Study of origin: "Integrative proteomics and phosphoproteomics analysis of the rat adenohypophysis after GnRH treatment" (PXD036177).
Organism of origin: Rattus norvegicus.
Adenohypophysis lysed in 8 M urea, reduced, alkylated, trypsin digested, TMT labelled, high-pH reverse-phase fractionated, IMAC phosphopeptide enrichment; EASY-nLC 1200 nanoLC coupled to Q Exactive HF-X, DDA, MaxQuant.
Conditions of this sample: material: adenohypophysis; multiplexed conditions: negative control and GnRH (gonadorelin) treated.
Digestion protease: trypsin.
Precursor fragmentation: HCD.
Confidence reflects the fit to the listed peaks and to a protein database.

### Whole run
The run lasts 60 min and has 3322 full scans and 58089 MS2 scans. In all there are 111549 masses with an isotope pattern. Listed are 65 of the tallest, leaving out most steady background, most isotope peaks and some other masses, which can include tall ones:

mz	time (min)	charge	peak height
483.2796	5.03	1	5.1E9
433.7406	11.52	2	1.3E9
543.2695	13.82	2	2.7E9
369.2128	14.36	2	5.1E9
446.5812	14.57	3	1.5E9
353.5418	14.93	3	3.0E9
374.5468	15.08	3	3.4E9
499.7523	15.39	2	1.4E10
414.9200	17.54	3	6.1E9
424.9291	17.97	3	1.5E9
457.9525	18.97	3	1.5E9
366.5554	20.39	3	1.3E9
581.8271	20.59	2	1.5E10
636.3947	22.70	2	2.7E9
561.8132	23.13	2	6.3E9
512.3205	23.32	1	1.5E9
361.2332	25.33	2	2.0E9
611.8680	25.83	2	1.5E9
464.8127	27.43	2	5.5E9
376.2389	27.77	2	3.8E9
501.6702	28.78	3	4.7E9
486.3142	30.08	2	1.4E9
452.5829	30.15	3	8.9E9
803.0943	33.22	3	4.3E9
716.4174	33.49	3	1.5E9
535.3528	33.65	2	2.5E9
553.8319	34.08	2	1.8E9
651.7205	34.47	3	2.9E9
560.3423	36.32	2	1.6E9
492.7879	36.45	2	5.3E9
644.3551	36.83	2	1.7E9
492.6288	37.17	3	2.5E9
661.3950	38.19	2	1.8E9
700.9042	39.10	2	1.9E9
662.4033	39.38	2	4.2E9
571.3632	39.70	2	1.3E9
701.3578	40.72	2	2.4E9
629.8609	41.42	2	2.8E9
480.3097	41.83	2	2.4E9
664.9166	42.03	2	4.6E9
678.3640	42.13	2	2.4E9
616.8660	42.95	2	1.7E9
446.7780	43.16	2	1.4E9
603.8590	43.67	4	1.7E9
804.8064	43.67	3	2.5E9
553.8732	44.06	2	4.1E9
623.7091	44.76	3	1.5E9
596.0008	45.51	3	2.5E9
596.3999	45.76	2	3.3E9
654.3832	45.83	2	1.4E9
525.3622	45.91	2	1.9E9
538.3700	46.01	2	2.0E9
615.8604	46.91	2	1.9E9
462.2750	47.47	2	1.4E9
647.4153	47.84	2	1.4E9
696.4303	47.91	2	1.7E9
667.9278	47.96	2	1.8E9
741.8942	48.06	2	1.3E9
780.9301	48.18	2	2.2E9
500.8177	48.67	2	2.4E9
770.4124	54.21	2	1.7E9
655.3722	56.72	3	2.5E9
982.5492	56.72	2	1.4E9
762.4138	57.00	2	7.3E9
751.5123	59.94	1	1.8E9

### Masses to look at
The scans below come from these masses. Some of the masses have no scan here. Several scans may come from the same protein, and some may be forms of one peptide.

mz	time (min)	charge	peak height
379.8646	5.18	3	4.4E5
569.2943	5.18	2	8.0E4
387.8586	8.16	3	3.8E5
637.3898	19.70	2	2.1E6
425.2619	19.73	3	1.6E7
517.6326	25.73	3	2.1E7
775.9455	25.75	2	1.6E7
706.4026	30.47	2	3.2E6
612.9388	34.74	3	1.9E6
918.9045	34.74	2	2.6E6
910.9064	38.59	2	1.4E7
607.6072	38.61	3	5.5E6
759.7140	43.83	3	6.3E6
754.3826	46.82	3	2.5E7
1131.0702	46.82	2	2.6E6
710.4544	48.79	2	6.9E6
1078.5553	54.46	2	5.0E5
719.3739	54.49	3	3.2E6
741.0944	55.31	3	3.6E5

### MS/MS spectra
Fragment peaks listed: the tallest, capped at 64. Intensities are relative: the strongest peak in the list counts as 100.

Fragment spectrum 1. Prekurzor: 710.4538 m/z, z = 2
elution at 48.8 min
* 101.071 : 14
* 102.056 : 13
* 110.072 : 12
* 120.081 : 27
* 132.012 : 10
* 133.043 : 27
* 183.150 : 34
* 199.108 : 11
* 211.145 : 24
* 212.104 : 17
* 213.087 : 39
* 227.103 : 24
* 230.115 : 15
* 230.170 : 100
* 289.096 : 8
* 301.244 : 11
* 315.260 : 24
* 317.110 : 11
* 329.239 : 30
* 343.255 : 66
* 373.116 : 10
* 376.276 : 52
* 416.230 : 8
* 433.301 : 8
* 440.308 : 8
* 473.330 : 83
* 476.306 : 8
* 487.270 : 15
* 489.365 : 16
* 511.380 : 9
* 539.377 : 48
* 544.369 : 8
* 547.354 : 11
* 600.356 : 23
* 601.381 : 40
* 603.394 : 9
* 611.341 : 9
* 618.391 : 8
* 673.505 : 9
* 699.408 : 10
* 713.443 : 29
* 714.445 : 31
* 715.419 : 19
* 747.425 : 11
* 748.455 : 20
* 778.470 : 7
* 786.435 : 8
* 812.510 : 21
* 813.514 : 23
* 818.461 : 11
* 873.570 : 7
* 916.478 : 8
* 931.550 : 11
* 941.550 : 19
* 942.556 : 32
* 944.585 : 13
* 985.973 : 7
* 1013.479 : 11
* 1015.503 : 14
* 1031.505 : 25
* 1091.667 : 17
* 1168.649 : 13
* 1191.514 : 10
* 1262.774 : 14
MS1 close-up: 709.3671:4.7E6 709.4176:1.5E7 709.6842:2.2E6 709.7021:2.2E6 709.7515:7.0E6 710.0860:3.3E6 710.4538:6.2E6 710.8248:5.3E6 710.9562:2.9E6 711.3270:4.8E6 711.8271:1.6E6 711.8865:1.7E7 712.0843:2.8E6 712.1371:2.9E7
Proposed peptide: (tmt)-VFAAEALLK(tmt), probability 0.99
Protein: Chromobox 8 (Cbx8, A6HL67)
Peak annotations:
* 101.071 : 14 unknown
* 102.056 : 13 imm. E
* 110.072 : 12 unknown
* 120.081 : 27 imm. F
* 132.012 : 10 unknown
* 133.043 : 27 unknown
* 183.150 : 34 unknown
* 199.108 : 11 unknown
* 211.145 : 24 unknown
* 212.104 : 17 unknown
* 213.087 : 39 unknown
* 227.103 : 24 unknown
* 230.115 : 15 unknown
* 230.170 : 100 intact tag
* 289.096 : 8 unknown
* 301.244 : 11 a1
* 315.260 : 24 unknown
* 317.110 : 11 unknown
* 329.239 : 30 b1
* 343.255 : 66 unknown
* 373.116 : 10 unknown
* 376.276 : 52 y1
* 416.230 : 8 unknown
* 433.301 : 8 unknown
* 440.308 : 8 unknown
* 473.330 : 83 unknown
* 476.306 : 8 b2
* 487.270 : 15 unknown
* 489.365 : 16 y2
* 511.380 : 9 unknown
* 539.377 : 48 unknown
* 544.369 : 8 unknown
* 547.354 : 11 b3
* 600.356 : 23 unknown
* 601.381 : 40 unknown
* 603.394 : 9 unknown
* 611.341 : 9 unknown
* 618.391 : 8 b4
* 673.505 : 9 unknown
* 699.408 : 10 unknown
* 713.443 : 29 unknown
* 714.445 : 31 unknown
* 715.419 : 19 unknown
* 747.425 : 11 b5
* 748.455 : 20 unknown
* 778.470 : 7 unknown
* 786.435 : 8 unknown
* 812.510 : 21 unknown
* 813.514 : 23 unknown
* 818.461 : 11 b6
* 873.570 : 7 y6
* 916.478 : 8 unknown
* 931.550 : 11 b7
* 941.550 : 19 unknown
* 942.556 : 32 unknown
* 944.585 : 13 y7
* 985.973 : 7 unknown
* 1013.479 : 11 unknown
* 1015.503 : 14 unknown
* 1031.505 : 25 unknown
* 1091.667 : 17 y8
* 1168.649 : 13 unknown
* 1191.514 : 10 unknown
* 1262.774 : 14 unknown
Another precursor seems to contribute: (tmt)-QEILVEPEPLFGAPK(tmt) (3+), giving 473.330 y2; 487.270 b2; 544.369 y3; 600.356 b3; 713.443 b4; 748.455 y5; 812.510 b5; 941.550 b6

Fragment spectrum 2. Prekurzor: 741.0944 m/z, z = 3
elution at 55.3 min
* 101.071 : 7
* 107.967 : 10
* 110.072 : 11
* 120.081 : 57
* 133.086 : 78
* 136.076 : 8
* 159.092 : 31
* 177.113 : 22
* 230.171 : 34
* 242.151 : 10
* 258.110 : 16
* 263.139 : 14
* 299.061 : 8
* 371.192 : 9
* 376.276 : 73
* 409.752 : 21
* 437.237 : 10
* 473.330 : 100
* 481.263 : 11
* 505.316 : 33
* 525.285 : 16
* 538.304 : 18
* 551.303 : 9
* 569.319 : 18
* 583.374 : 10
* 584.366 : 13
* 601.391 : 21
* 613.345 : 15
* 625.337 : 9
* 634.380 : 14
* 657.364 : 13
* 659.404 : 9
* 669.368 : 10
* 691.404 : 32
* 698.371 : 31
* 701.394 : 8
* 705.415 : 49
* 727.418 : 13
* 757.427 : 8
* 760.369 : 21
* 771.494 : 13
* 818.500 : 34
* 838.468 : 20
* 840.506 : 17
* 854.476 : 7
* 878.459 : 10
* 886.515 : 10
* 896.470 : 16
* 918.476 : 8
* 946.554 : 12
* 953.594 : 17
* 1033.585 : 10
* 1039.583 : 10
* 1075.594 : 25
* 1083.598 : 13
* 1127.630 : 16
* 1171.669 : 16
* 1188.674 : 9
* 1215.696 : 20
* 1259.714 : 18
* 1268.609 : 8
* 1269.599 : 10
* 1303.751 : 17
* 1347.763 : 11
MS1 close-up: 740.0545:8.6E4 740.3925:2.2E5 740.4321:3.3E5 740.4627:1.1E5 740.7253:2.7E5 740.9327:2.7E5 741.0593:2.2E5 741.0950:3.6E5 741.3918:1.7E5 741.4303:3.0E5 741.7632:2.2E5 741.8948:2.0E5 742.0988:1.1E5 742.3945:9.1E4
Proposed peptide: (tmt)-YGALALQEIFDGIQPK(tmt), probability 0.99
Protein: Exportin-2 (Cse1l, A0ABK0L107)
Peak annotations:
* 101.071 : 7 imm. Q
* 107.967 : 10 unknown
* 110.072 : 11 unknown
* 120.081 : 57 imm. F
* 133.086 : 78 unknown
* 136.076 : 8 imm. Y
* 159.092 : 31 unknown
* 177.113 : 22 unknown
* 230.171 : 34 intact tag
* 242.151 : 10 internal-GAL
* 258.110 : 16 unknown
* 263.139 : 14 unknown
* 299.061 : 8 unknown
* 371.192 : 9 internal-LQE
* 376.276 : 73 y1
* 409.752 : 21 unknown
* 437.237 : 10 unknown
* 473.330 : 100 y2
* 481.263 : 11 unknown
* 505.316 : 33 unknown
* 525.285 : 16 unknown
* 538.304 : 18 unknown
* 551.303 : 9 unknown
* 569.319 : 18 unknown
* 583.374 : 10 y3-H2O
* 584.366 : 13 y3-NH3
* 601.391 : 21 y3
* 613.345 : 15 unknown
* 625.337 : 9 unknown
* 634.380 : 14 b4
* 657.364 : 13 unknown
* 659.404 : 9 unknown
* 669.368 : 10 unknown
* 691.404 : 32 unknown
* 698.371 : 31 unknown
* 701.394 : 8 unknown
* 705.415 : 49 b5
* 727.418 : 13 unknown
* 757.427 : 8 unknown
* 760.369 : 21 unknown
* 771.494 : 13 y5
* 818.500 : 34 b6
* 838.468 : 20 unknown
* 840.506 : 17 unknown
* 854.476 : 7 unknown
* 878.459 : 10 unknown
* 886.515 : 10 y6
* 896.470 : 16 unknown
* 918.476 : 8 unknown
* 946.554 : 12 b7
* 953.594 : 17 unknown
* 1033.585 : 10 y7
* 1039.583 : 10 unknown
* 1075.594 : 25 b8
* 1083.598 : 13 unknown
* 1127.630 : 16 unknown
* 1171.669 : 16 b9-NH3
* 1188.674 : 9 b9
* 1215.696 : 20 unknown
* 1259.714 : 18 unknown
* 1268.609 : 8 unknown
* 1269.599 : 10 unknown
* 1303.751 : 17 unknown
* 1347.763 : 11 unknown

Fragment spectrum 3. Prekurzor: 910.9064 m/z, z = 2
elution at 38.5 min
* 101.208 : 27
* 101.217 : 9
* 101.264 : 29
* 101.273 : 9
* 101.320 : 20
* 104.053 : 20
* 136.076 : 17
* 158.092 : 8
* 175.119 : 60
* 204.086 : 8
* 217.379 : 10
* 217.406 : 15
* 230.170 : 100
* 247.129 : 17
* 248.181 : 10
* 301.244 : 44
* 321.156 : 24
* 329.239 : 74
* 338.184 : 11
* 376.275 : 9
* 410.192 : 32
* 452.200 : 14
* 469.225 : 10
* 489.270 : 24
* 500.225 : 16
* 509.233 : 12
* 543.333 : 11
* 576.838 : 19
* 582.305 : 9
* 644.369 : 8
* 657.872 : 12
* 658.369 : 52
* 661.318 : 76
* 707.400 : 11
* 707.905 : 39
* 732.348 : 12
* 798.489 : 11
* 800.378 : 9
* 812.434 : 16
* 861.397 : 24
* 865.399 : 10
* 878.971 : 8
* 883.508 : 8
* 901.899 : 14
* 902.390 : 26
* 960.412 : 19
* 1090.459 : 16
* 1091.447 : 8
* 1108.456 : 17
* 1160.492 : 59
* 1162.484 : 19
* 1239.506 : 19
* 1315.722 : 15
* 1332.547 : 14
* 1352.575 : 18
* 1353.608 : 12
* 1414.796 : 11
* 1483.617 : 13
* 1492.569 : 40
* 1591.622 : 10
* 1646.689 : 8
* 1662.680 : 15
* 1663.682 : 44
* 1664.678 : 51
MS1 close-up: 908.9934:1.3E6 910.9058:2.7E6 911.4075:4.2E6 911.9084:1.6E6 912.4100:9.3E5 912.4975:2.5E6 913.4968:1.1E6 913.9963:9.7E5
Proposed peptide: (tmt)-VC(cam)GDAEC(cam)SMLMYR, probability 0.99
Protein: MIA SH3 domain ER export factor 3 (Mia3, A0ABK0LMS4)
Peak annotations:
* 101.208 : 27 unknown
* 101.217 : 9 unknown
* 101.264 : 29 unknown
* 101.273 : 9 unknown
* 101.320 : 20 unknown
* 104.053 : 20 imm. M
* 136.076 : 17 imm. Y
* 158.092 : 8 y1-NH3
* 175.119 : 60 y1
* 204.086 : 8 unknown
* 217.379 : 10 unknown
* 217.406 : 15 unknown
* 230.170 : 100 intact tag
* 247.129 : 17 unknown
* 248.181 : 10 unknown
* 301.244 : 44 a1
* 321.156 : 24 y2-NH3
* 329.239 : 74 b1
* 338.184 : 11 y2
* 376.275 : 9 unknown
* 410.192 : 32 unknown
* 452.200 : 14 y3-NH3
* 469.225 : 10 y3
* 489.270 : 24 b2
* 500.225 : 16 unknown
* 509.233 : 12 unknown
* 543.333 : 11 unknown
* 576.838 : 19 unknown
* 582.305 : 9 y4
* 644.369 : 8 unknown
* 657.872 : 12 unknown
* 658.369 : 52 unknown
* 661.318 : 76 b4
* 707.400 : 11 unknown
* 707.905 : 39 unknown
* 732.348 : 12 b5
* 798.489 : 11 unknown
* 800.378 : 9 y6
* 812.434 : 16 unknown
* 861.397 : 24 b6
* 865.399 : 10 unknown
* 878.971 : 8 unknown
* 883.508 : 8 unknown
* 901.899 : 14 prec-H2O^2
* 902.390 : 26 prec-NH3^2
* 960.412 : 19 y7
* 1090.459 : 16 b8-H2O
* 1091.447 : 8 unknown
* 1108.456 : 17 b8
* 1160.492 : 59 y9
* 1162.484 : 19 unknown
* 1239.506 : 19 b9
* 1315.722 : 15 unknown
* 1332.547 : 14 y11
* 1352.575 : 18 b10
* 1353.608 : 12 unknown
* 1414.796 : 11 unknown
* 1483.617 : 13 b11
* 1492.569 : 40 y12
* 1591.622 : 10 unknown
* 1646.689 : 8 b12
* 1662.680 : 15 unknown
* 1663.682 : 44 unknown
* 1664.678 : 51 unknown

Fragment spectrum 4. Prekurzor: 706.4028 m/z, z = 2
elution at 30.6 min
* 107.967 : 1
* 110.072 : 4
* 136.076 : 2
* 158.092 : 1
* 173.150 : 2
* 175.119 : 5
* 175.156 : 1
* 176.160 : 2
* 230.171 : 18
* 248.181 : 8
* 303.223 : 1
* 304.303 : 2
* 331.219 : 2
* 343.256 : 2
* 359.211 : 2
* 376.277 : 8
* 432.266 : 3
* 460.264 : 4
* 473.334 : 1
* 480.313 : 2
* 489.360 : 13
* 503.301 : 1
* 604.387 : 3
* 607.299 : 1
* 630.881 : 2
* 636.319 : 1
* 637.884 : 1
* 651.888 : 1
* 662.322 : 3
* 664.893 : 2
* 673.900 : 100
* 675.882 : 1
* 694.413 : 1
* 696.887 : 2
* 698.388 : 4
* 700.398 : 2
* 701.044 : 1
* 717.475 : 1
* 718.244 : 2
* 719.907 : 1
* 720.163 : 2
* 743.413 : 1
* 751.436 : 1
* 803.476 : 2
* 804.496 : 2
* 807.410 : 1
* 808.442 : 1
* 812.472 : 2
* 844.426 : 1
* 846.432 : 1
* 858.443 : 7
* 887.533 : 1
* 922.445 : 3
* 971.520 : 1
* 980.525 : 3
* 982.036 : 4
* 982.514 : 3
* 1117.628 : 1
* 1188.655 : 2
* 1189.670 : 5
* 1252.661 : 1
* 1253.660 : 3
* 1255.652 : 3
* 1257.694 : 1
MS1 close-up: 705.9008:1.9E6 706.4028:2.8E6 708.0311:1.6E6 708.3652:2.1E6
Proposed peptide: (tmt)-TEM(ox)SIDLK(tmt) at M+1, probability 0.99
Protein: MIA SH3 domain ER export factor 3 (Mia3, A0ABK0LMS4)
Peak annotations:
* 107.967 : 1 unknown
* 110.072 : 4 unknown
* 136.076 : 2 unknown
* 158.092 : 1 unknown
* 173.150 : 2 unknown
* 175.119 : 5 unknown
* 175.156 : 1 unknown
* 176.160 : 2 unknown
* 230.171 : 18 intact tag
* 248.181 : 8 unknown
* 303.223 : 1 a1
* 304.303 : 2 unknown
* 331.219 : 2 b1
* 343.256 : 2 unknown
* 359.211 : 2 unknown
* 376.277 : 8 y1
* 432.266 : 3 a2
* 460.264 : 4 b2
* 473.334 : 1 unknown
* 480.313 : 2 unknown
* 489.360 : 13 y2
* 503.301 : 1 unknown
* 604.387 : 3 y3
* 607.299 : 1 b3
* 630.881 : 2 unknown
* 636.319 : 1 unknown
* 637.884 : 1 unknown
* 651.888 : 1 unknown
* 662.322 : 3 unknown
* 664.893 : 2 unknown
* 673.900 : 100 prec-CH4SO^2
* 675.882 : 1 unknown
* 694.413 : 1 unknown
* 696.887 : 2 prec-H2O^2
* 698.388 : 4 unknown
* 700.398 : 2 unknown
* 701.044 : 1 unknown
* 717.475 : 1 y4
* 718.244 : 2 unknown
* 719.907 : 1 unknown
* 720.163 : 2 unknown
* 743.413 : 1 b5-CH4SO
* 751.436 : 1 unknown
* 803.476 : 2 unknown
* 804.496 : 2 y5
* 807.410 : 1 b5
* 808.442 : 1 unknown
* 812.472 : 2 unknown
* 844.426 : 1 unknown
* 846.432 : 1 unknown
* 858.443 : 7 b6-CH4SO
* 887.533 : 1 unknown
* 922.445 : 3 b6
* 971.520 : 1 unknown
* 980.525 : 3 unknown
* 982.036 : 4 unknown
* 982.514 : 3 unknown
* 1117.628 : 1 unknown
* 1188.655 : 2 unknown
* 1189.670 : 5 unknown
* 1252.661 : 1 unknown
* 1253.660 : 3 unknown
* 1255.652 : 3 unknown
* 1257.694 : 1 unknown

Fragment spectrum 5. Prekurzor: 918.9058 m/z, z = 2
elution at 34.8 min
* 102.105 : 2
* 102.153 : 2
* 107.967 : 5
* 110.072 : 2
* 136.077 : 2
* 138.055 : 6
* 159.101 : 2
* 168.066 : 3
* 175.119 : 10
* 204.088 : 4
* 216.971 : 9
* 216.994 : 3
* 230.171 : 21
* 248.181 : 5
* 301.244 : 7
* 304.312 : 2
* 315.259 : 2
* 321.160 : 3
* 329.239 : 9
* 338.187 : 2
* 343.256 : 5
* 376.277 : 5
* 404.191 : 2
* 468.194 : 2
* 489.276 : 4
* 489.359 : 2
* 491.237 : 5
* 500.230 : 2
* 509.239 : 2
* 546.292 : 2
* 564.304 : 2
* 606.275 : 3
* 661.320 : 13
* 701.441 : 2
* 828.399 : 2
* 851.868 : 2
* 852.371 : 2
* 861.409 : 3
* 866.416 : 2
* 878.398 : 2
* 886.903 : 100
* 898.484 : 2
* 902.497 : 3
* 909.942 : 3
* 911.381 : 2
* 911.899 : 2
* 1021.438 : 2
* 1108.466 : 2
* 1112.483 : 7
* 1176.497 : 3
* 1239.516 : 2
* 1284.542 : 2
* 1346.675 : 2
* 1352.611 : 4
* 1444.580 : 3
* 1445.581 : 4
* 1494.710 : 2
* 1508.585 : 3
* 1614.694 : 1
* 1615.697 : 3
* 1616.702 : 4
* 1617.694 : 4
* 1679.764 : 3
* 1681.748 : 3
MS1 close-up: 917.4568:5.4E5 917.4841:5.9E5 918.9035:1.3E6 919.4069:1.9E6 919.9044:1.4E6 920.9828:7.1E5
Compared with scan 3, the neutral mass is about 16.00 Da heavier. Recurring here: scan 3's b1, b2, b4, b6, b8, b9, y1 and y2. Moved by the same mass: scan 3's y9 to 1176.497, y12 to 1508.585.
Proposed peptide: (tmt)-VC(cam)GDAEC(cam)SMLM(ox)YR, probability 0.98
Protein: MIA SH3 domain ER export factor 3 (Mia3, A0ABK0LMS4)
Peak annotations:
* 102.105 : 2 unknown
* 102.153 : 2 unknown
* 107.967 : 5 unknown
* 110.072 : 2 unknown
* 136.077 : 2 imm. Y
* 138.055 : 6 unknown
* 159.101 : 2 unknown
* 168.066 : 3 unknown
* 175.119 : 10 y1
* 204.088 : 4 unknown
* 216.971 : 9 unknown
* 216.994 : 3 unknown
* 230.171 : 21 intact tag
* 248.181 : 5 unknown
* 301.244 : 7 a1
* 304.312 : 2 unknown
* 315.259 : 2 unknown
* 321.160 : 3 y2-NH3
* 329.239 : 9 b1
* 338.187 : 2 y2
* 343.256 : 5 unknown
* 376.277 : 5 unknown
* 404.191 : 2 unknown
* 468.194 : 2 y3-NH3
* 489.276 : 4 b2
* 489.359 : 2 unknown
* 491.237 : 5 unknown
* 500.230 : 2 unknown
* 509.239 : 2 unknown
* 546.292 : 2 b3
* 564.304 : 2 unknown
* 606.275 : 3 unknown
* 661.320 : 13 b4
* 701.441 : 2 unknown
* 828.399 : 2 unknown
* 851.868 : 2 unknown
* 852.371 : 2 unknown
* 861.409 : 3 b6
* 866.416 : 2 unknown
* 878.398 : 2 unknown
* 886.903 : 100 unknown
* 898.484 : 2 unknown
* 902.497 : 3 unknown
* 909.942 : 3 unknown
* 911.381 : 2 unknown
* 911.899 : 2 unknown
* 1021.438 : 2 b7
* 1108.466 : 2 b8
* 1112.483 : 7 unknown
* 1176.497 : 3 y9
* 1239.516 : 2 b9
* 1284.542 : 2 y11-CH4SO
* 1346.675 : 2 unknown
* 1352.611 : 4 b10
* 1444.580 : 3 y12-CH4SO
* 1445.581 : 4 y12-CH4SO 13C
* 1494.710 : 2 unknown
* 1508.585 : 3 y12
* 1614.694 : 1 unknown
* 1615.697 : 3 unknown
* 1616.702 : 4 unknown
* 1617.694 : 4 unknown
* 1679.764 : 3 unknown
* 1681.748 : 3 unknown

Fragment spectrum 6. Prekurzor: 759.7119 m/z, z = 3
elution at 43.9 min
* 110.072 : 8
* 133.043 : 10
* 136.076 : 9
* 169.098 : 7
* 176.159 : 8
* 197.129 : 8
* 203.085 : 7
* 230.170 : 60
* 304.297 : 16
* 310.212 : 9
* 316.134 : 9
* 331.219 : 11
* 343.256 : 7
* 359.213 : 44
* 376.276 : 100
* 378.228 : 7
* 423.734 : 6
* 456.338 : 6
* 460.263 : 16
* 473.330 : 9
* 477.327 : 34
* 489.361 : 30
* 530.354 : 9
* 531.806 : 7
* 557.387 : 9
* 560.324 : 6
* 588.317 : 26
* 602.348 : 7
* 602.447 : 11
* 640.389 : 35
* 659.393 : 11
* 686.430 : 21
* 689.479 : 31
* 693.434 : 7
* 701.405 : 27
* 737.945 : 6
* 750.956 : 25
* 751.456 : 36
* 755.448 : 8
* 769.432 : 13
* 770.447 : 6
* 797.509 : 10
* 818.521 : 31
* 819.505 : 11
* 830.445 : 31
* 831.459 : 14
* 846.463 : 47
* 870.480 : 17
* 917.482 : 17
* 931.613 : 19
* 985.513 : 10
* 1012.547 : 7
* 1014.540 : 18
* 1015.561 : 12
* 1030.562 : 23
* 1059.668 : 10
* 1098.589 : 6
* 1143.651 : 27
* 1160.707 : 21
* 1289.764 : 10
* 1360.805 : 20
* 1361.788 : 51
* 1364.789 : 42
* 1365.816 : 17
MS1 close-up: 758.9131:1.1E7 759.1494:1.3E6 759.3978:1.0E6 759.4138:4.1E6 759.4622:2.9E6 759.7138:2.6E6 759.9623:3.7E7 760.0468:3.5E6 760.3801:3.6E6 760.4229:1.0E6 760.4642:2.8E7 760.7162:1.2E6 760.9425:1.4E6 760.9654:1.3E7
Proposed peptide: (tmt)-LLTEC(cam)PAMM(ox)DTEYTK(tmt), probability 0.55 / (tmt)-LLTEC(cam)PAM(ox)MDTEYTK(tmt), probability 0.40
Protein: Exportin-2 (Cse1l, A0ABK0L107)
Peak annotations (best match):
* 110.072 : 8 unknown
* 133.043 : 10 imm. C(cam)
* 136.076 : 9 imm. Y
* 169.098 : 7 unknown
* 176.159 : 8 unknown
* 197.129 : 8 unknown
* 203.085 : 7 unknown
* 230.170 : 60 intact tag
* 304.297 : 16 unknown
* 310.212 : 9 unknown
* 316.134 : 9 unknown
* 331.219 : 11 unknown
* 343.256 : 7 b1
* 359.213 : 44 unknown
* 376.276 : 100 y1
* 378.228 : 7 unknown
* 423.734 : 6 unknown
* 456.338 : 6 b2
* 460.263 : 16 unknown
* 473.330 : 9 unknown
* 477.327 : 34 y2
* 489.361 : 30 unknown
* 530.354 : 9 unknown
* 531.806 : 7 unknown
* 557.387 : 9 b3
* 560.324 : 6 unknown
* 588.317 : 26 unknown
* 602.348 : 7 unknown
* 602.447 : 11 unknown
* 640.389 : 35 y3
* 659.393 : 11 unknown
* 686.430 : 21 b4
* 689.479 : 31 unknown
* 693.434 : 7 unknown
* 701.405 : 27 unknown
* 737.945 : 6 unknown
* 750.956 : 25 unknown
* 751.456 : 36 unknown
* 755.448 : 8 unknown
* 769.432 : 13 y4
* 770.447 : 6 unknown
* 797.509 : 10 unknown
* 818.521 : 31 unknown
* 819.505 : 11 unknown
* 830.445 : 31 unknown
* 831.459 : 14 unknown
* 846.463 : 47 b5
* 870.480 : 17 y5
* 917.482 : 17 unknown
* 931.613 : 19 unknown
* 985.513 : 10 y6
* 1012.547 : 7 unknown
* 1014.540 : 18 b7
* 1015.561 : 12 unknown
* 1030.562 : 23 unknown
* 1059.668 : 10 unknown
* 1098.589 : 6 unknown
* 1143.651 : 27 unknown
* 1160.707 : 21 unknown
* 1289.764 : 10 unknown
* 1360.805 : 20 unknown
* 1361.788 : 51 unknown
* 1364.789 : 42 unknown
* 1365.816 : 17 unknown
Another precursor seems to contribute: (tmt)-ETQIESLIK(tmt) (2+), giving 460.263 b2; 489.361 y2; 588.317 b3; 602.447 y3; 689.479 y4; 701.405 b4; 818.521 y5; 830.445 b5; 917.482 b6; 1030.562 b7; 1059.668 y7; 1143.651 b8; 1160.707 y8

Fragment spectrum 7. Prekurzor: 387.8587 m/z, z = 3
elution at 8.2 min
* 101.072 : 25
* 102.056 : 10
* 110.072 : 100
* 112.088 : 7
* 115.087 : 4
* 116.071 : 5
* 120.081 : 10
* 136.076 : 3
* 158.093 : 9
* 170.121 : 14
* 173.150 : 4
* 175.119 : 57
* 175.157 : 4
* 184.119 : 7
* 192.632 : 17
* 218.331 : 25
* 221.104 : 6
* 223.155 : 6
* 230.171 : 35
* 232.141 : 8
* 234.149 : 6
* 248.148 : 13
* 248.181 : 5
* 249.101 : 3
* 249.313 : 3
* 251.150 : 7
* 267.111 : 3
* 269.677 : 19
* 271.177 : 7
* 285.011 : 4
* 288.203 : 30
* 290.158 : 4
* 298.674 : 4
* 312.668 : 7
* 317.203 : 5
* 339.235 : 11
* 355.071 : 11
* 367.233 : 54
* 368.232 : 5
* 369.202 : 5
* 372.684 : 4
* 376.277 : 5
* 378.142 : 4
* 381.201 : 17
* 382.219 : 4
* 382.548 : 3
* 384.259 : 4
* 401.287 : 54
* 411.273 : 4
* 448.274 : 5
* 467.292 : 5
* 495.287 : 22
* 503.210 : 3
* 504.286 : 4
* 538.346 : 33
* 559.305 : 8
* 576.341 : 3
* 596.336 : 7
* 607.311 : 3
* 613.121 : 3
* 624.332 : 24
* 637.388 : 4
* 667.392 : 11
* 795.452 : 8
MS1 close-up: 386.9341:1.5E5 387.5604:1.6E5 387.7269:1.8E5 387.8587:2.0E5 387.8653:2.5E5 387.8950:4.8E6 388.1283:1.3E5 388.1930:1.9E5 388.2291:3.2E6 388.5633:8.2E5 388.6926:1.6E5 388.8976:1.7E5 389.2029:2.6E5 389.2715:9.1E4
Proposed peptide: (tmt)-HQEM(ox)ESR, probability 0.50
Protein: Angiomotin-like protein 2 (Amotl2, G3V735), if the peptide is right
Peak annotations:
* 101.072 : 25 imm. Q
* 102.056 : 10 imm. E
* 110.072 : 100 imm. H
* 112.088 : 7 imm. R-NH3
* 115.087 : 4 unknown
* 116.071 : 5 unknown
* 120.081 : 10 unknown
* 136.076 : 3 unknown
* 158.093 : 9 y1-NH3
* 170.121 : 14 unknown
* 173.150 : 4 unknown
* 175.119 : 57 y1
* 175.157 : 4 unknown
* 184.119 : 7 b1^2
* 192.632 : 17 unknown
* 218.331 : 25 unknown
* 221.104 : 6 unknown
* 223.155 : 6 unknown
* 230.171 : 35 intact tag
* 232.141 : 8 unknown
* 234.149 : 6 unknown
* 248.148 : 13 b2^2
* 248.181 : 5 unknown
* 249.101 : 3 unknown
* 249.313 : 3 unknown
* 251.150 : 7 unknown
* 267.111 : 3 unknown
* 269.677 : 19 unknown
* 271.177 : 7 unknown
* 285.011 : 4 unknown
* 288.203 : 30 unknown
* 290.158 : 4 unknown
* 298.674 : 4 unknown
* 312.668 : 7 b3^2
* 317.203 : 5 unknown
* 339.235 : 11 a1
* 355.071 : 11 unknown
* 367.233 : 54 b1
* 368.232 : 5 unknown
* 369.202 : 5 unknown
* 372.684 : 4 unknown
* 376.277 : 5 unknown
* 378.142 : 4 unknown
* 381.201 : 17 unknown
* 382.219 : 4 unknown
* 382.548 : 3 unknown
* 384.259 : 4 unknown
* 401.287 : 54 unknown
* 411.273 : 4 unknown
* 448.274 : 5 unknown
* 467.292 : 5 a2
* 495.287 : 22 b2
* 503.210 : 3 unknown
* 504.286 : 4 unknown
* 538.346 : 33 unknown
* 559.305 : 8 unknown
* 576.341 : 3 unknown
* 596.336 : 7 a3
* 607.311 : 3 b3-NH3
* 613.121 : 3 unknown
* 624.332 : 24 b3
* 637.388 : 4 unknown
* 667.392 : 11 unknown
* 795.452 : 8 unknown
Another precursor seems to contribute: (tmt)-HQEHILR (3+), giving 288.203 y2; 401.287 y3; 538.346 y4; 667.392 y5; 795.452 y6

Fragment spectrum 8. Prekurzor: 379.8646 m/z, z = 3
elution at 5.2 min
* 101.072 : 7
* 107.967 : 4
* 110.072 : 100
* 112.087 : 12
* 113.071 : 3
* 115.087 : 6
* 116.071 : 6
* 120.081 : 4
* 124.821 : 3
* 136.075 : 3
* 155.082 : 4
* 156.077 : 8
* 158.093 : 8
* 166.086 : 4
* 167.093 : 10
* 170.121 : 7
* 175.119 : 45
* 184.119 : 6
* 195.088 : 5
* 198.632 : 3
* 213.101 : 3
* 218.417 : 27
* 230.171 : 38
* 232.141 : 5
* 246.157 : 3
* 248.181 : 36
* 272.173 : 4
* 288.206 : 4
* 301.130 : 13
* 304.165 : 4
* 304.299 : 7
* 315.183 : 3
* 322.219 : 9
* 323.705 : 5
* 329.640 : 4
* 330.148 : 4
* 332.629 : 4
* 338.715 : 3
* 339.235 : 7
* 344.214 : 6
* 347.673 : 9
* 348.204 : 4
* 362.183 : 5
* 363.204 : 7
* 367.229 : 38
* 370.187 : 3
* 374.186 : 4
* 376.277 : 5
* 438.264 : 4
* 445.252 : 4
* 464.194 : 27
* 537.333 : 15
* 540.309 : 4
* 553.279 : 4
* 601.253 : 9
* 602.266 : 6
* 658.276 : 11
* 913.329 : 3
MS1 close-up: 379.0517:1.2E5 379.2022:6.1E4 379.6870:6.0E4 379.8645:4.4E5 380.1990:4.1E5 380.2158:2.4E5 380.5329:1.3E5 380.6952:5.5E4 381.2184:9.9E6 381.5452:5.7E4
Proposed peptide: (tmt)-HLGHC(cam)ER, probability 0.99
Protein: CD164 molecule like 2 (Cd164l2, A0ABK0LYT1)
Peak annotations:
* 101.072 : 7 unknown
* 107.967 : 4 unknown
* 110.072 : 100 imm. H
* 112.087 : 12 imm. R-NH3
* 113.071 : 3 unknown
* 115.087 : 6 unknown
* 116.071 : 6 unknown
* 120.081 : 4 unknown
* 124.821 : 3 unknown
* 136.075 : 3 unknown
* 155.082 : 4 unknown
* 156.077 : 8 unknown
* 158.093 : 8 y1-NH3
* 166.086 : 4 unknown
* 167.093 : 10 internal-GH-CO
* 170.121 : 7 unknown
* 175.119 : 45 y1
* 184.119 : 6 b1^2
* 195.088 : 5 internal-GH
* 198.632 : 3 unknown
* 213.101 : 3 unknown
* 218.417 : 27 unknown
* 230.171 : 38 intact tag
* 232.141 : 5 unknown
* 246.157 : 3 unknown
* 248.181 : 36 unknown
* 272.173 : 4 unknown
* 288.206 : 4 unknown
* 301.130 : 13 y4^2
* 304.165 : 4 y2
* 304.299 : 7 unknown
* 315.183 : 3 unknown
* 322.219 : 9 unknown
* 323.705 : 5 unknown
* 329.640 : 4 y5^2
* 330.148 : 4 unknown
* 332.629 : 4 unknown
* 338.715 : 3 unknown
* 339.235 : 7 a1
* 344.214 : 6 unknown
* 347.673 : 9 unknown
* 348.204 : 4 unknown
* 362.183 : 5 unknown
* 363.204 : 7 unknown
* 367.229 : 38 b1
* 370.187 : 3 unknown
* 374.186 : 4 prec-NH3^3
* 376.277 : 5 unknown
* 438.264 : 4 unknown
* 445.252 : 4 unknown
* 464.194 : 27 y3
* 537.333 : 15 b3
* 540.309 : 4 unknown
* 553.279 : 4 unknown
* 601.253 : 9 y4
* 602.266 : 6 unknown
* 658.276 : 11 y5
* 913.329 : 3 unknown

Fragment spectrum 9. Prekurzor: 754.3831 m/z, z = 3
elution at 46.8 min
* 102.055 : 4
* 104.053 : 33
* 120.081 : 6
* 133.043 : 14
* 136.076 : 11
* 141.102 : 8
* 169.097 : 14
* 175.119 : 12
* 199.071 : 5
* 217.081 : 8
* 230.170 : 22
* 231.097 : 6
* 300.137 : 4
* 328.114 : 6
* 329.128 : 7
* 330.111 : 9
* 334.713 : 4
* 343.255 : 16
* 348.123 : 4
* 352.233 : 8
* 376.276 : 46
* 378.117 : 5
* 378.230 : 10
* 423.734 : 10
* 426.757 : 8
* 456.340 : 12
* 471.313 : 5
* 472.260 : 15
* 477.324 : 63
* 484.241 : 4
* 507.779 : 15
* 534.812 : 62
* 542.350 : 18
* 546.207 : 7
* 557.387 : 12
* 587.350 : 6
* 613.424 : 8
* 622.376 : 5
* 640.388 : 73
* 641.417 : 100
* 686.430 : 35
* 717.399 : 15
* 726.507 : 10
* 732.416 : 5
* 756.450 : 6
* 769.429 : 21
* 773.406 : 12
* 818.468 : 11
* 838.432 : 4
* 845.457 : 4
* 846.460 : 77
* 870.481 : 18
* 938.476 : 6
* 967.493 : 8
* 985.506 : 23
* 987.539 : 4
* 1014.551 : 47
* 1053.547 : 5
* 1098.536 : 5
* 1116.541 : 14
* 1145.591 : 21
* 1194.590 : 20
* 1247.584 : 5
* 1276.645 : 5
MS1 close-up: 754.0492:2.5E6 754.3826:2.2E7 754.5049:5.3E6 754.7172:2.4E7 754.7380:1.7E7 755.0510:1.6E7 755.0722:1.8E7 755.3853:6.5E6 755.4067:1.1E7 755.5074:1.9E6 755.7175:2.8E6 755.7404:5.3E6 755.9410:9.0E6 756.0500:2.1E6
Proposed peptide: (tmt)-LLTEC(cam)PAMMDTEYTK(tmt), probability 0.99
Protein: Exportin-2 (Cse1l, A0ABK0L107)
Peak annotations:
* 102.055 : 4 imm. E
* 104.053 : 33 imm. M
* 120.081 : 6 unknown
* 133.043 : 14 imm. C(cam)
* 136.076 : 11 imm. Y
* 141.102 : 8 internal-PA-CO
* 169.097 : 14 internal-PA
* 175.119 : 12 unknown
* 199.071 : 5 internal-DT-H2O
* 217.081 : 8 internal-DT
* 230.170 : 22 intact tag
* 231.097 : 6 internal-TE
* 300.137 : 4 internal-PAM
* 328.114 : 6 unknown
* 329.128 : 7 internal-C(cam)PA
* 330.111 : 9 internal-MDT-H2O
* 334.713 : 4 unknown
* 343.255 : 16 b1
* 348.123 : 4 internal-MDT
* 352.233 : 8 unknown
* 376.276 : 46 y1
* 378.117 : 5 internal-MMD
* 378.230 : 10 unknown
* 423.734 : 10 unknown
* 426.757 : 8 unknown
* 456.340 : 12 b2
* 471.313 : 5 unknown
* 472.260 : 15 unknown
* 477.324 : 63 y2
* 484.241 : 4 unknown
* 507.779 : 15 unknown
* 534.812 : 62 unknown
* 542.350 : 18 unknown
* 546.207 : 7 internal-PAMMD
* 557.387 : 12 b3
* 587.350 : 6 unknown
* 613.424 : 8 unknown
* 622.376 : 5 y3-H2O
* 640.388 : 73 y3
* 641.417 : 100 unknown
* 686.430 : 35 b4
* 717.399 : 15 unknown
* 726.507 : 10 unknown
* 732.416 : 5 unknown
* 756.450 : 6 unknown
* 769.429 : 21 y4
* 773.406 : 12 unknown
* 818.468 : 11 a5
* 838.432 : 4 unknown
* 845.457 : 4 unknown
* 846.460 : 77 b5
* 870.481 : 18 y5
* 938.476 : 6 unknown
* 967.493 : 8 y6-H2O
* 985.506 : 23 y6
* 987.539 : 4 unknown
* 1014.551 : 47 b7
* 1053.547 : 5 unknown
* 1098.536 : 5 y7-H2O
* 1116.541 : 14 y7
* 1145.591 : 21 b8
* 1194.590 : 20 unknown
* 1247.584 : 5 y8
* 1276.645 : 5 unknown

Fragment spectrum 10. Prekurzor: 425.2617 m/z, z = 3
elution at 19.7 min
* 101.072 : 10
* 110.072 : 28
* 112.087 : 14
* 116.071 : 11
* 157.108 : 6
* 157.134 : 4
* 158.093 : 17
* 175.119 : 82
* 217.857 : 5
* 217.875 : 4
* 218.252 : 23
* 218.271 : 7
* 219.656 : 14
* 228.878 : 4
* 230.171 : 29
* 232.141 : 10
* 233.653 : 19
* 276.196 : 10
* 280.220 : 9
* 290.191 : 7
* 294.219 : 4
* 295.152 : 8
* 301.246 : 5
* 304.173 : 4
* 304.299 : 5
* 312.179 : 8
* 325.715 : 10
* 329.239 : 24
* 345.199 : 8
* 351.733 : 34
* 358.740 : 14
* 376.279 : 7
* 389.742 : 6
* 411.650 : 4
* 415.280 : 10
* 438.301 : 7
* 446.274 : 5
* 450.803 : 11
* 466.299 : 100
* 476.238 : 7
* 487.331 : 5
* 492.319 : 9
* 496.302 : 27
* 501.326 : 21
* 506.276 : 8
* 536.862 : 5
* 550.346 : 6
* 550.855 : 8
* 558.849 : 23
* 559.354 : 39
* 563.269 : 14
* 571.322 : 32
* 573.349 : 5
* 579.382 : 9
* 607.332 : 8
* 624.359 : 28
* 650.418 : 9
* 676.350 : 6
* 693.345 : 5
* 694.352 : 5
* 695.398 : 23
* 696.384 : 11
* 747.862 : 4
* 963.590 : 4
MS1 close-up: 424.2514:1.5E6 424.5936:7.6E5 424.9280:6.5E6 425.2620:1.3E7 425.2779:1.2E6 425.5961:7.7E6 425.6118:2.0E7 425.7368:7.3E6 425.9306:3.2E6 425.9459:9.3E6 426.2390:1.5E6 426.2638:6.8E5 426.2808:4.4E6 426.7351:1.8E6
Proposed peptide: (tmt)-VHLAQALHR, probability 0.99
Protein: Exportin-2 (Cse1l, A0ABK0L107)
Peak annotations:
* 101.072 : 10 imm. Q
* 110.072 : 28 imm. H
* 112.087 : 14 imm. R-NH3
* 116.071 : 11 unknown
* 157.108 : 6 y1-H2O
* 157.134 : 4 unknown
* 158.093 : 17 y1-NH3
* 175.119 : 82 y1
* 217.857 : 5 unknown
* 217.875 : 4 unknown
* 218.252 : 23 unknown
* 218.271 : 7 unknown
* 219.656 : 14 unknown
* 228.878 : 4 unknown
* 230.171 : 29 intact tag
* 232.141 : 10 unknown
* 233.653 : 19 b2^2
* 276.196 : 10 unknown
* 280.220 : 9 unknown
* 290.191 : 7 b3^2
* 294.219 : 4 unknown
* 295.152 : 8 y2-NH3
* 301.246 : 5 a1
* 304.173 : 4 y5-NH3^2
* 304.299 : 5 unknown
* 312.179 : 8 y2
* 325.715 : 10 b4^2
* 329.239 : 24 b1
* 345.199 : 8 unknown
* 351.733 : 34 unknown
* 358.740 : 14 unknown
* 376.279 : 7 unknown
* 389.742 : 6 b5^2
* 411.650 : 4 unknown
* 415.280 : 10 unknown
* 438.301 : 7 a2
* 446.274 : 5 unknown
* 450.803 : 11 unknown
* 466.299 : 100 b2
* 476.238 : 7 unknown
* 487.331 : 5 unknown
* 492.319 : 9 unknown
* 496.302 : 27 y4
* 501.326 : 21 unknown
* 506.276 : 8 unknown
* 536.862 : 5 unknown
* 550.346 : 6 unknown
* 550.855 : 8 unknown
* 558.849 : 23 unknown
* 559.354 : 39 unknown
* 563.269 : 14 unknown
* 571.322 : 32 unknown
* 573.349 : 5 unknown
* 579.382 : 9 b3
* 607.332 : 8 y5-NH3
* 624.359 : 28 y5
* 650.418 : 9 b4
* 676.350 : 6 unknown
* 693.345 : 5 unknown
* 694.352 : 5 unknown
* 695.398 : 23 y6
* 696.384 : 11 unknown
* 747.862 : 4 unknown
* 963.590 : 4 unknown

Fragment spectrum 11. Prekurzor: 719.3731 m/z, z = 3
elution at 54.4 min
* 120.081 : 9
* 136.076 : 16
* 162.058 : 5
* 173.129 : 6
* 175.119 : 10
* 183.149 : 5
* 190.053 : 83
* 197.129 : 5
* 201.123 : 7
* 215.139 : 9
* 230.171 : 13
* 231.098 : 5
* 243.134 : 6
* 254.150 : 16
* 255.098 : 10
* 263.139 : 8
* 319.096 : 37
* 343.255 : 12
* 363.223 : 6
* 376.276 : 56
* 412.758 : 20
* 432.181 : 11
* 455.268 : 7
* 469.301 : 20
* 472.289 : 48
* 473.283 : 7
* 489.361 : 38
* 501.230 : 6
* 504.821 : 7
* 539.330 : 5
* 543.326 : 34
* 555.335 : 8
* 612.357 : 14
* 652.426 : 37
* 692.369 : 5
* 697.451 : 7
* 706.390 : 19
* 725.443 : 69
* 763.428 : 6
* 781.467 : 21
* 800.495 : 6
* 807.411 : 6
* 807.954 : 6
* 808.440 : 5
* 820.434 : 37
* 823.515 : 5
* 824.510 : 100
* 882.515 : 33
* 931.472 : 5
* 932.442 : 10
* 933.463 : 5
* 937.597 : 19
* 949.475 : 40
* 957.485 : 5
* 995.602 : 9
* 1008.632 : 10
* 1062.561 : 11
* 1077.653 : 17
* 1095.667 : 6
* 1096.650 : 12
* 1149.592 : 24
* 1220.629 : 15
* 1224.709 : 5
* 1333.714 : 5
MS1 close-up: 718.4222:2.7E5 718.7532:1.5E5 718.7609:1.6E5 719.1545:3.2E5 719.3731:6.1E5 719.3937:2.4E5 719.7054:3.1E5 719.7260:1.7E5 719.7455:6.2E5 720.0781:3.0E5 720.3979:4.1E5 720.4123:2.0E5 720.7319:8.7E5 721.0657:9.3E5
Proposed peptide: (ac)-M(ox)ELSDANLQTLTEYLK(tmt), probability 0.99
Protein: Exportin-2 (Cse1l, A0ABK0L107)
Peak annotations:
* 120.081 : 9 unknown
* 136.076 : 16 imm. Y
* 162.058 : 5 a1
* 173.129 : 6 unknown
* 175.119 : 10 unknown
* 183.149 : 5 unknown
* 190.053 : 83 b1
* 197.129 : 5 unknown
* 201.123 : 7 unknown
* 215.139 : 9 unknown
* 230.171 : 13 intact tag
* 231.098 : 5 unknown
* 243.134 : 6 unknown
* 254.150 : 16 unknown
* 255.098 : 10 b2-CH4SO
* 263.139 : 8 unknown
* 319.096 : 37 b2
* 343.255 : 12 unknown
* 363.223 : 6 unknown
* 376.276 : 56 y1
* 412.758 : 20 unknown
* 432.181 : 11 b3
* 455.268 : 7 unknown
* 469.301 : 20 unknown
* 472.289 : 48 unknown
* 473.283 : 7 unknown
* 489.361 : 38 y2
* 501.230 : 6 unknown
* 504.821 : 7 unknown
* 539.330 : 5 unknown
* 543.326 : 34 unknown
* 555.335 : 8 unknown
* 612.357 : 14 unknown
* 652.426 : 37 y3
* 692.369 : 5 unknown
* 697.451 : 7 unknown
* 706.390 : 19 unknown
* 725.443 : 69 unknown
* 763.428 : 6 unknown
* 781.467 : 21 y4
* 800.495 : 6 unknown
* 807.411 : 6 unknown
* 807.954 : 6 unknown
* 808.440 : 5 unknown
* 820.434 : 37 unknown
* 823.515 : 5 unknown
* 824.510 : 100 unknown
* 882.515 : 33 y5
* 931.472 : 5 unknown
* 932.442 : 10 unknown
* 933.463 : 5 unknown
* 937.597 : 19 unknown
* 949.475 : 40 unknown
* 957.485 : 5 unknown
* 995.602 : 9 y6
* 1008.632 : 10 unknown
* 1062.561 : 11 unknown
* 1077.653 : 17 unknown
* 1095.667 : 6 unknown
* 1096.650 : 12 y7
* 1149.592 : 24 unknown
* 1220.629 : 15 unknown
* 1224.709 : 5 y8
* 1333.714 : 5 unknown

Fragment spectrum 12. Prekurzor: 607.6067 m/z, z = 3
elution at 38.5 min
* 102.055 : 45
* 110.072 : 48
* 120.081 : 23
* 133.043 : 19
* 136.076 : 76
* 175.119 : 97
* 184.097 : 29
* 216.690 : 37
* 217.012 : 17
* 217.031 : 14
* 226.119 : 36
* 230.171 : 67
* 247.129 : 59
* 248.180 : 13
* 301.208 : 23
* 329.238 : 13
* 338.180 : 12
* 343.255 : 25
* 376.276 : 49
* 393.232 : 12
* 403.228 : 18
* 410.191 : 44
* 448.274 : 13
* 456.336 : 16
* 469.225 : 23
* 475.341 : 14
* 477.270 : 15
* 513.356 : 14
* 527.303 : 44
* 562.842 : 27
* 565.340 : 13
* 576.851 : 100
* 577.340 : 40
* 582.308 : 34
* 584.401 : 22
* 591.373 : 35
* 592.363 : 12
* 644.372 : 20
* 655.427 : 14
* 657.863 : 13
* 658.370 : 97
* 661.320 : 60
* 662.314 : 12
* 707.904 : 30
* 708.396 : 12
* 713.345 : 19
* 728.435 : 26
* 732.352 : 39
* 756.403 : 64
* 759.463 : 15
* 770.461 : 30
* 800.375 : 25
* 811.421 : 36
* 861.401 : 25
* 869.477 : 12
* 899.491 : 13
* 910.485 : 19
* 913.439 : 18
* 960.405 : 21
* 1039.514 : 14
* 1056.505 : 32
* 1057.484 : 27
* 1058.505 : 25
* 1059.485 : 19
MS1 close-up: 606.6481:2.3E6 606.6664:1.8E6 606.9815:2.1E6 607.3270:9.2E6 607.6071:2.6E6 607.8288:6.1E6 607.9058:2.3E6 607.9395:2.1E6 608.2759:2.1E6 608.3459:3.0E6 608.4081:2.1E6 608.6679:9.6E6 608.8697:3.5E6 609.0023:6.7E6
The same neutral mass as scan 3, at another charge and at about the same time. Shared peaks include scan 3's b5, b6, y1, y2, y3, y4, y6 and y7.
Proposed peptide: (tmt)-VC(cam)GDAEC(cam)SMLMYR, probability 0.99
Protein: MIA SH3 domain ER export factor 3 (Mia3, A0ABK0LMS4)
Peak annotations:
* 102.055 : 45 imm. E
* 110.072 : 48 unknown
* 120.081 : 23 unknown
* 133.043 : 19 imm. C(cam)
* 136.076 : 76 imm. Y
* 175.119 : 97 y1
* 184.097 : 29 unknown
* 216.690 : 37 unknown
* 217.012 : 17 unknown
* 217.031 : 14 unknown
* 226.119 : 36 unknown
* 230.171 : 67 intact tag
* 247.129 : 59 unknown
* 248.180 : 13 unknown
* 301.208 : 23 unknown
* 329.238 : 13 b1
* 338.180 : 12 y2
* 343.255 : 25 unknown
* 376.276 : 49 unknown
* 393.232 : 12 unknown
* 403.228 : 18 unknown
* 410.191 : 44 unknown
* 448.274 : 13 unknown
* 456.336 : 16 unknown
* 469.225 : 23 y3
* 475.341 : 14 unknown
* 477.270 : 15 unknown
* 513.356 : 14 unknown
* 527.303 : 44 unknown
* 562.842 : 27 unknown
* 565.340 : 13 unknown
* 576.851 : 100 unknown
* 577.340 : 40 unknown
* 582.308 : 34 y4
* 584.401 : 22 unknown
* 591.373 : 35 unknown
* 592.363 : 12 unknown
* 644.372 : 20 unknown
* 655.427 : 14 unknown
* 657.863 : 13 unknown
* 658.370 : 97 unknown
* 661.320 : 60 b4
* 662.314 : 12 unknown
* 707.904 : 30 unknown
* 708.396 : 12 unknown
* 713.345 : 19 y5
* 728.435 : 26 unknown
* 732.352 : 39 b5
* 756.403 : 64 unknown
* 759.463 : 15 unknown
* 770.461 : 30 unknown
* 800.375 : 25 y6
* 811.421 : 36 unknown
* 861.401 : 25 b6
* 869.477 : 12 unknown
* 899.491 : 13 unknown
* 910.485 : 19 unknown
* 913.439 : 18 unknown
* 960.405 : 21 y7
* 1039.514 : 14 unknown
* 1056.505 : 32 unknown
* 1057.484 : 27 unknown
* 1058.505 : 25 unknown
* 1059.485 : 19 unknown
Another precursor seems to contribute: (tmt)-AFFSEVER (2+), giving 403.228 y3; 448.274 b2; 811.421 b5; 910.485 b6; 913.439 y7

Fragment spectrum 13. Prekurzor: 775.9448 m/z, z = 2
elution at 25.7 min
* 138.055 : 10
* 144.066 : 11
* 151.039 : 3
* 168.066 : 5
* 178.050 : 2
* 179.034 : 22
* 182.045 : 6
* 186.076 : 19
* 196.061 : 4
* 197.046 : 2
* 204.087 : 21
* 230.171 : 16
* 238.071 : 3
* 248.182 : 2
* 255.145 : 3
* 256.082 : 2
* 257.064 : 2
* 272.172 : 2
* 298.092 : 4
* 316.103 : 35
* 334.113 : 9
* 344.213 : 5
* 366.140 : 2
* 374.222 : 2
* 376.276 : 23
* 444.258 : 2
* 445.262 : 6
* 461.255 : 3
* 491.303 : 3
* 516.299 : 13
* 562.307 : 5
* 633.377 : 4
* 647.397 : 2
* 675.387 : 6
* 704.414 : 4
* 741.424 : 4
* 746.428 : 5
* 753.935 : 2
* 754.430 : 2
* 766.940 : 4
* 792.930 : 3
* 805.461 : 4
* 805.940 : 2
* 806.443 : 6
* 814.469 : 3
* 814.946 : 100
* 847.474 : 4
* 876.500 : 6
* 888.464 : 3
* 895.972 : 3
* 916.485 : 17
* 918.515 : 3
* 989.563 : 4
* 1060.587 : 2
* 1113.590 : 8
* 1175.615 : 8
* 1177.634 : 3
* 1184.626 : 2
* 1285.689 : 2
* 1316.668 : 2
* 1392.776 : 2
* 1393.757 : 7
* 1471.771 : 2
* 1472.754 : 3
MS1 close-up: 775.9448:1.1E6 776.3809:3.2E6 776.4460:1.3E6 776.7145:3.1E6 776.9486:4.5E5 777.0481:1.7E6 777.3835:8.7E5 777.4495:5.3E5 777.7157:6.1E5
Proposed peptide: (tmt)-GSSTIATAAADK(tmt), probability 0.99
Protein: Exportin-2 (Cse1l, A0ABK0L107)
Peak annotations:
* 138.055 : 10 unknown
* 144.066 : 11 unknown
* 151.039 : 3 unknown
* 168.066 : 5 unknown
* 178.050 : 2 unknown
* 179.034 : 22 unknown
* 182.045 : 6 unknown
* 186.076 : 19 unknown
* 196.061 : 4 unknown
* 197.046 : 2 unknown
* 204.087 : 21 unknown
* 230.171 : 16 intact tag
* 238.071 : 3 unknown
* 248.182 : 2 unknown
* 255.145 : 3 unknown
* 256.082 : 2 unknown
* 257.064 : 2 unknown
* 272.172 : 2 unknown
* 298.092 : 4 unknown
* 316.103 : 35 unknown
* 334.113 : 9 unknown
* 344.213 : 5 unknown
* 366.140 : 2 unknown
* 374.222 : 2 b2
* 376.276 : 23 y1
* 444.258 : 2 unknown
* 445.262 : 6 unknown
* 461.255 : 3 b3
* 491.303 : 3 y2
* 516.299 : 13 unknown
* 562.307 : 5 b4
* 633.377 : 4 y4
* 647.397 : 2 a5
* 675.387 : 6 b5
* 704.414 : 4 y5
* 741.424 : 4 unknown
* 746.428 : 5 b6
* 753.935 : 2 unknown
* 754.430 : 2 unknown
* 766.940 : 4 prec-H2O^2
* 792.930 : 3 unknown
* 805.461 : 4 y6
* 805.940 : 2 unknown
* 806.443 : 6 unknown
* 814.469 : 3 unknown
* 814.946 : 100 unknown
* 847.474 : 4 b7
* 876.500 : 6 y7
* 888.464 : 3 unknown
* 895.972 : 3 unknown
* 916.485 : 17 unknown
* 918.515 : 3 b8
* 989.563 : 4 unknown
* 1060.587 : 2 b10
* 1113.590 : 8 unknown
* 1175.615 : 8 b11
* 1177.634 : 3 unknown
* 1184.626 : 2 unknown
* 1285.689 : 2 unknown
* 1316.668 : 2 unknown
* 1392.776 : 2 unknown
* 1393.757 : 7 unknown
* 1471.771 : 2 unknown
* 1472.754 : 3 unknown

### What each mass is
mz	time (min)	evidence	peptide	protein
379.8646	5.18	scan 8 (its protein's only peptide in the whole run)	(tmt)-HLGHC(cam)ER	Cd164l2 (rests on one peptide)
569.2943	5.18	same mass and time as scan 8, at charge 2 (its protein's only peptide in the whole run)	(tmt)-HLGHC(cam)ER	Cd164l2 (rests on one peptide)
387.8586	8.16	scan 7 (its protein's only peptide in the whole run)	(tmt)-HQEM(ox)ESR (uncertain)	Amotl2, if the peptide is right (rests on one peptide)
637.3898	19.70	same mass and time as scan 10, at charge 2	(tmt)-VHLAQALHR	Cse1l
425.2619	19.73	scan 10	(tmt)-VHLAQALHR	Cse1l
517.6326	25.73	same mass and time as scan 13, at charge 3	(tmt)-GSSTIATAAADK(tmt)	Cse1l
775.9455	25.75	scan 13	(tmt)-GSSTIATAAADK(tmt)	Cse1l
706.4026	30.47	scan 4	(tmt)-TEM(ox)SIDLK(tmt) at M+1	Mia3
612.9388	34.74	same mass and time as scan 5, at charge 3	(tmt)-VC(cam)GDAEC(cam)SMLM(ox)YR	Mia3
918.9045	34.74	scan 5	(tmt)-VC(cam)GDAEC(cam)SMLM(ox)YR	Mia3
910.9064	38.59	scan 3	(tmt)-VC(cam)GDAEC(cam)SMLMYR	Mia3
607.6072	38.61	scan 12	(tmt)-VC(cam)GDAEC(cam)SMLMYR	Mia3
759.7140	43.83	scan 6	(tmt)-LLTEC(cam)PAMM(ox)DTEYTK(tmt) (site uncertain)	Cse1l
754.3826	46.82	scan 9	(tmt)-LLTEC(cam)PAMMDTEYTK(tmt)	Cse1l
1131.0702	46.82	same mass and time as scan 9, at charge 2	(tmt)-LLTEC(cam)PAMMDTEYTK(tmt)	Cse1l
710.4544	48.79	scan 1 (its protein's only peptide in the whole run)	(tmt)-VFAAEALLK(tmt)	Cbx8 (rests on one peptide)
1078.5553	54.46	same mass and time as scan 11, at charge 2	(ac)-M(ox)ELSDANLQTLTEYLK(tmt)	Cse1l
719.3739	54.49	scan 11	(ac)-M(ox)ELSDANLQTLTEYLK(tmt)	Cse1l
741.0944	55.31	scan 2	(tmt)-YGALALQEIFDGIQPK(tmt)	Cse1l

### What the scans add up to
- Scans 2, 6, 9, 10, 11 and 13: 5 peptides of Exportin-2 (Cse1l, A0ABK0L107). These scans cover residues 1-16, 715-726, 801-816, 849-863 and 926-934 of its 978 residues.
- Scans 3, 4, 5 and 12: 2 peptides of MIA SH3 domain ER export factor 3 (Mia3, A0ABK0LMS4). These scans cover residues 37-49 and 267-274 of its 1968 residues.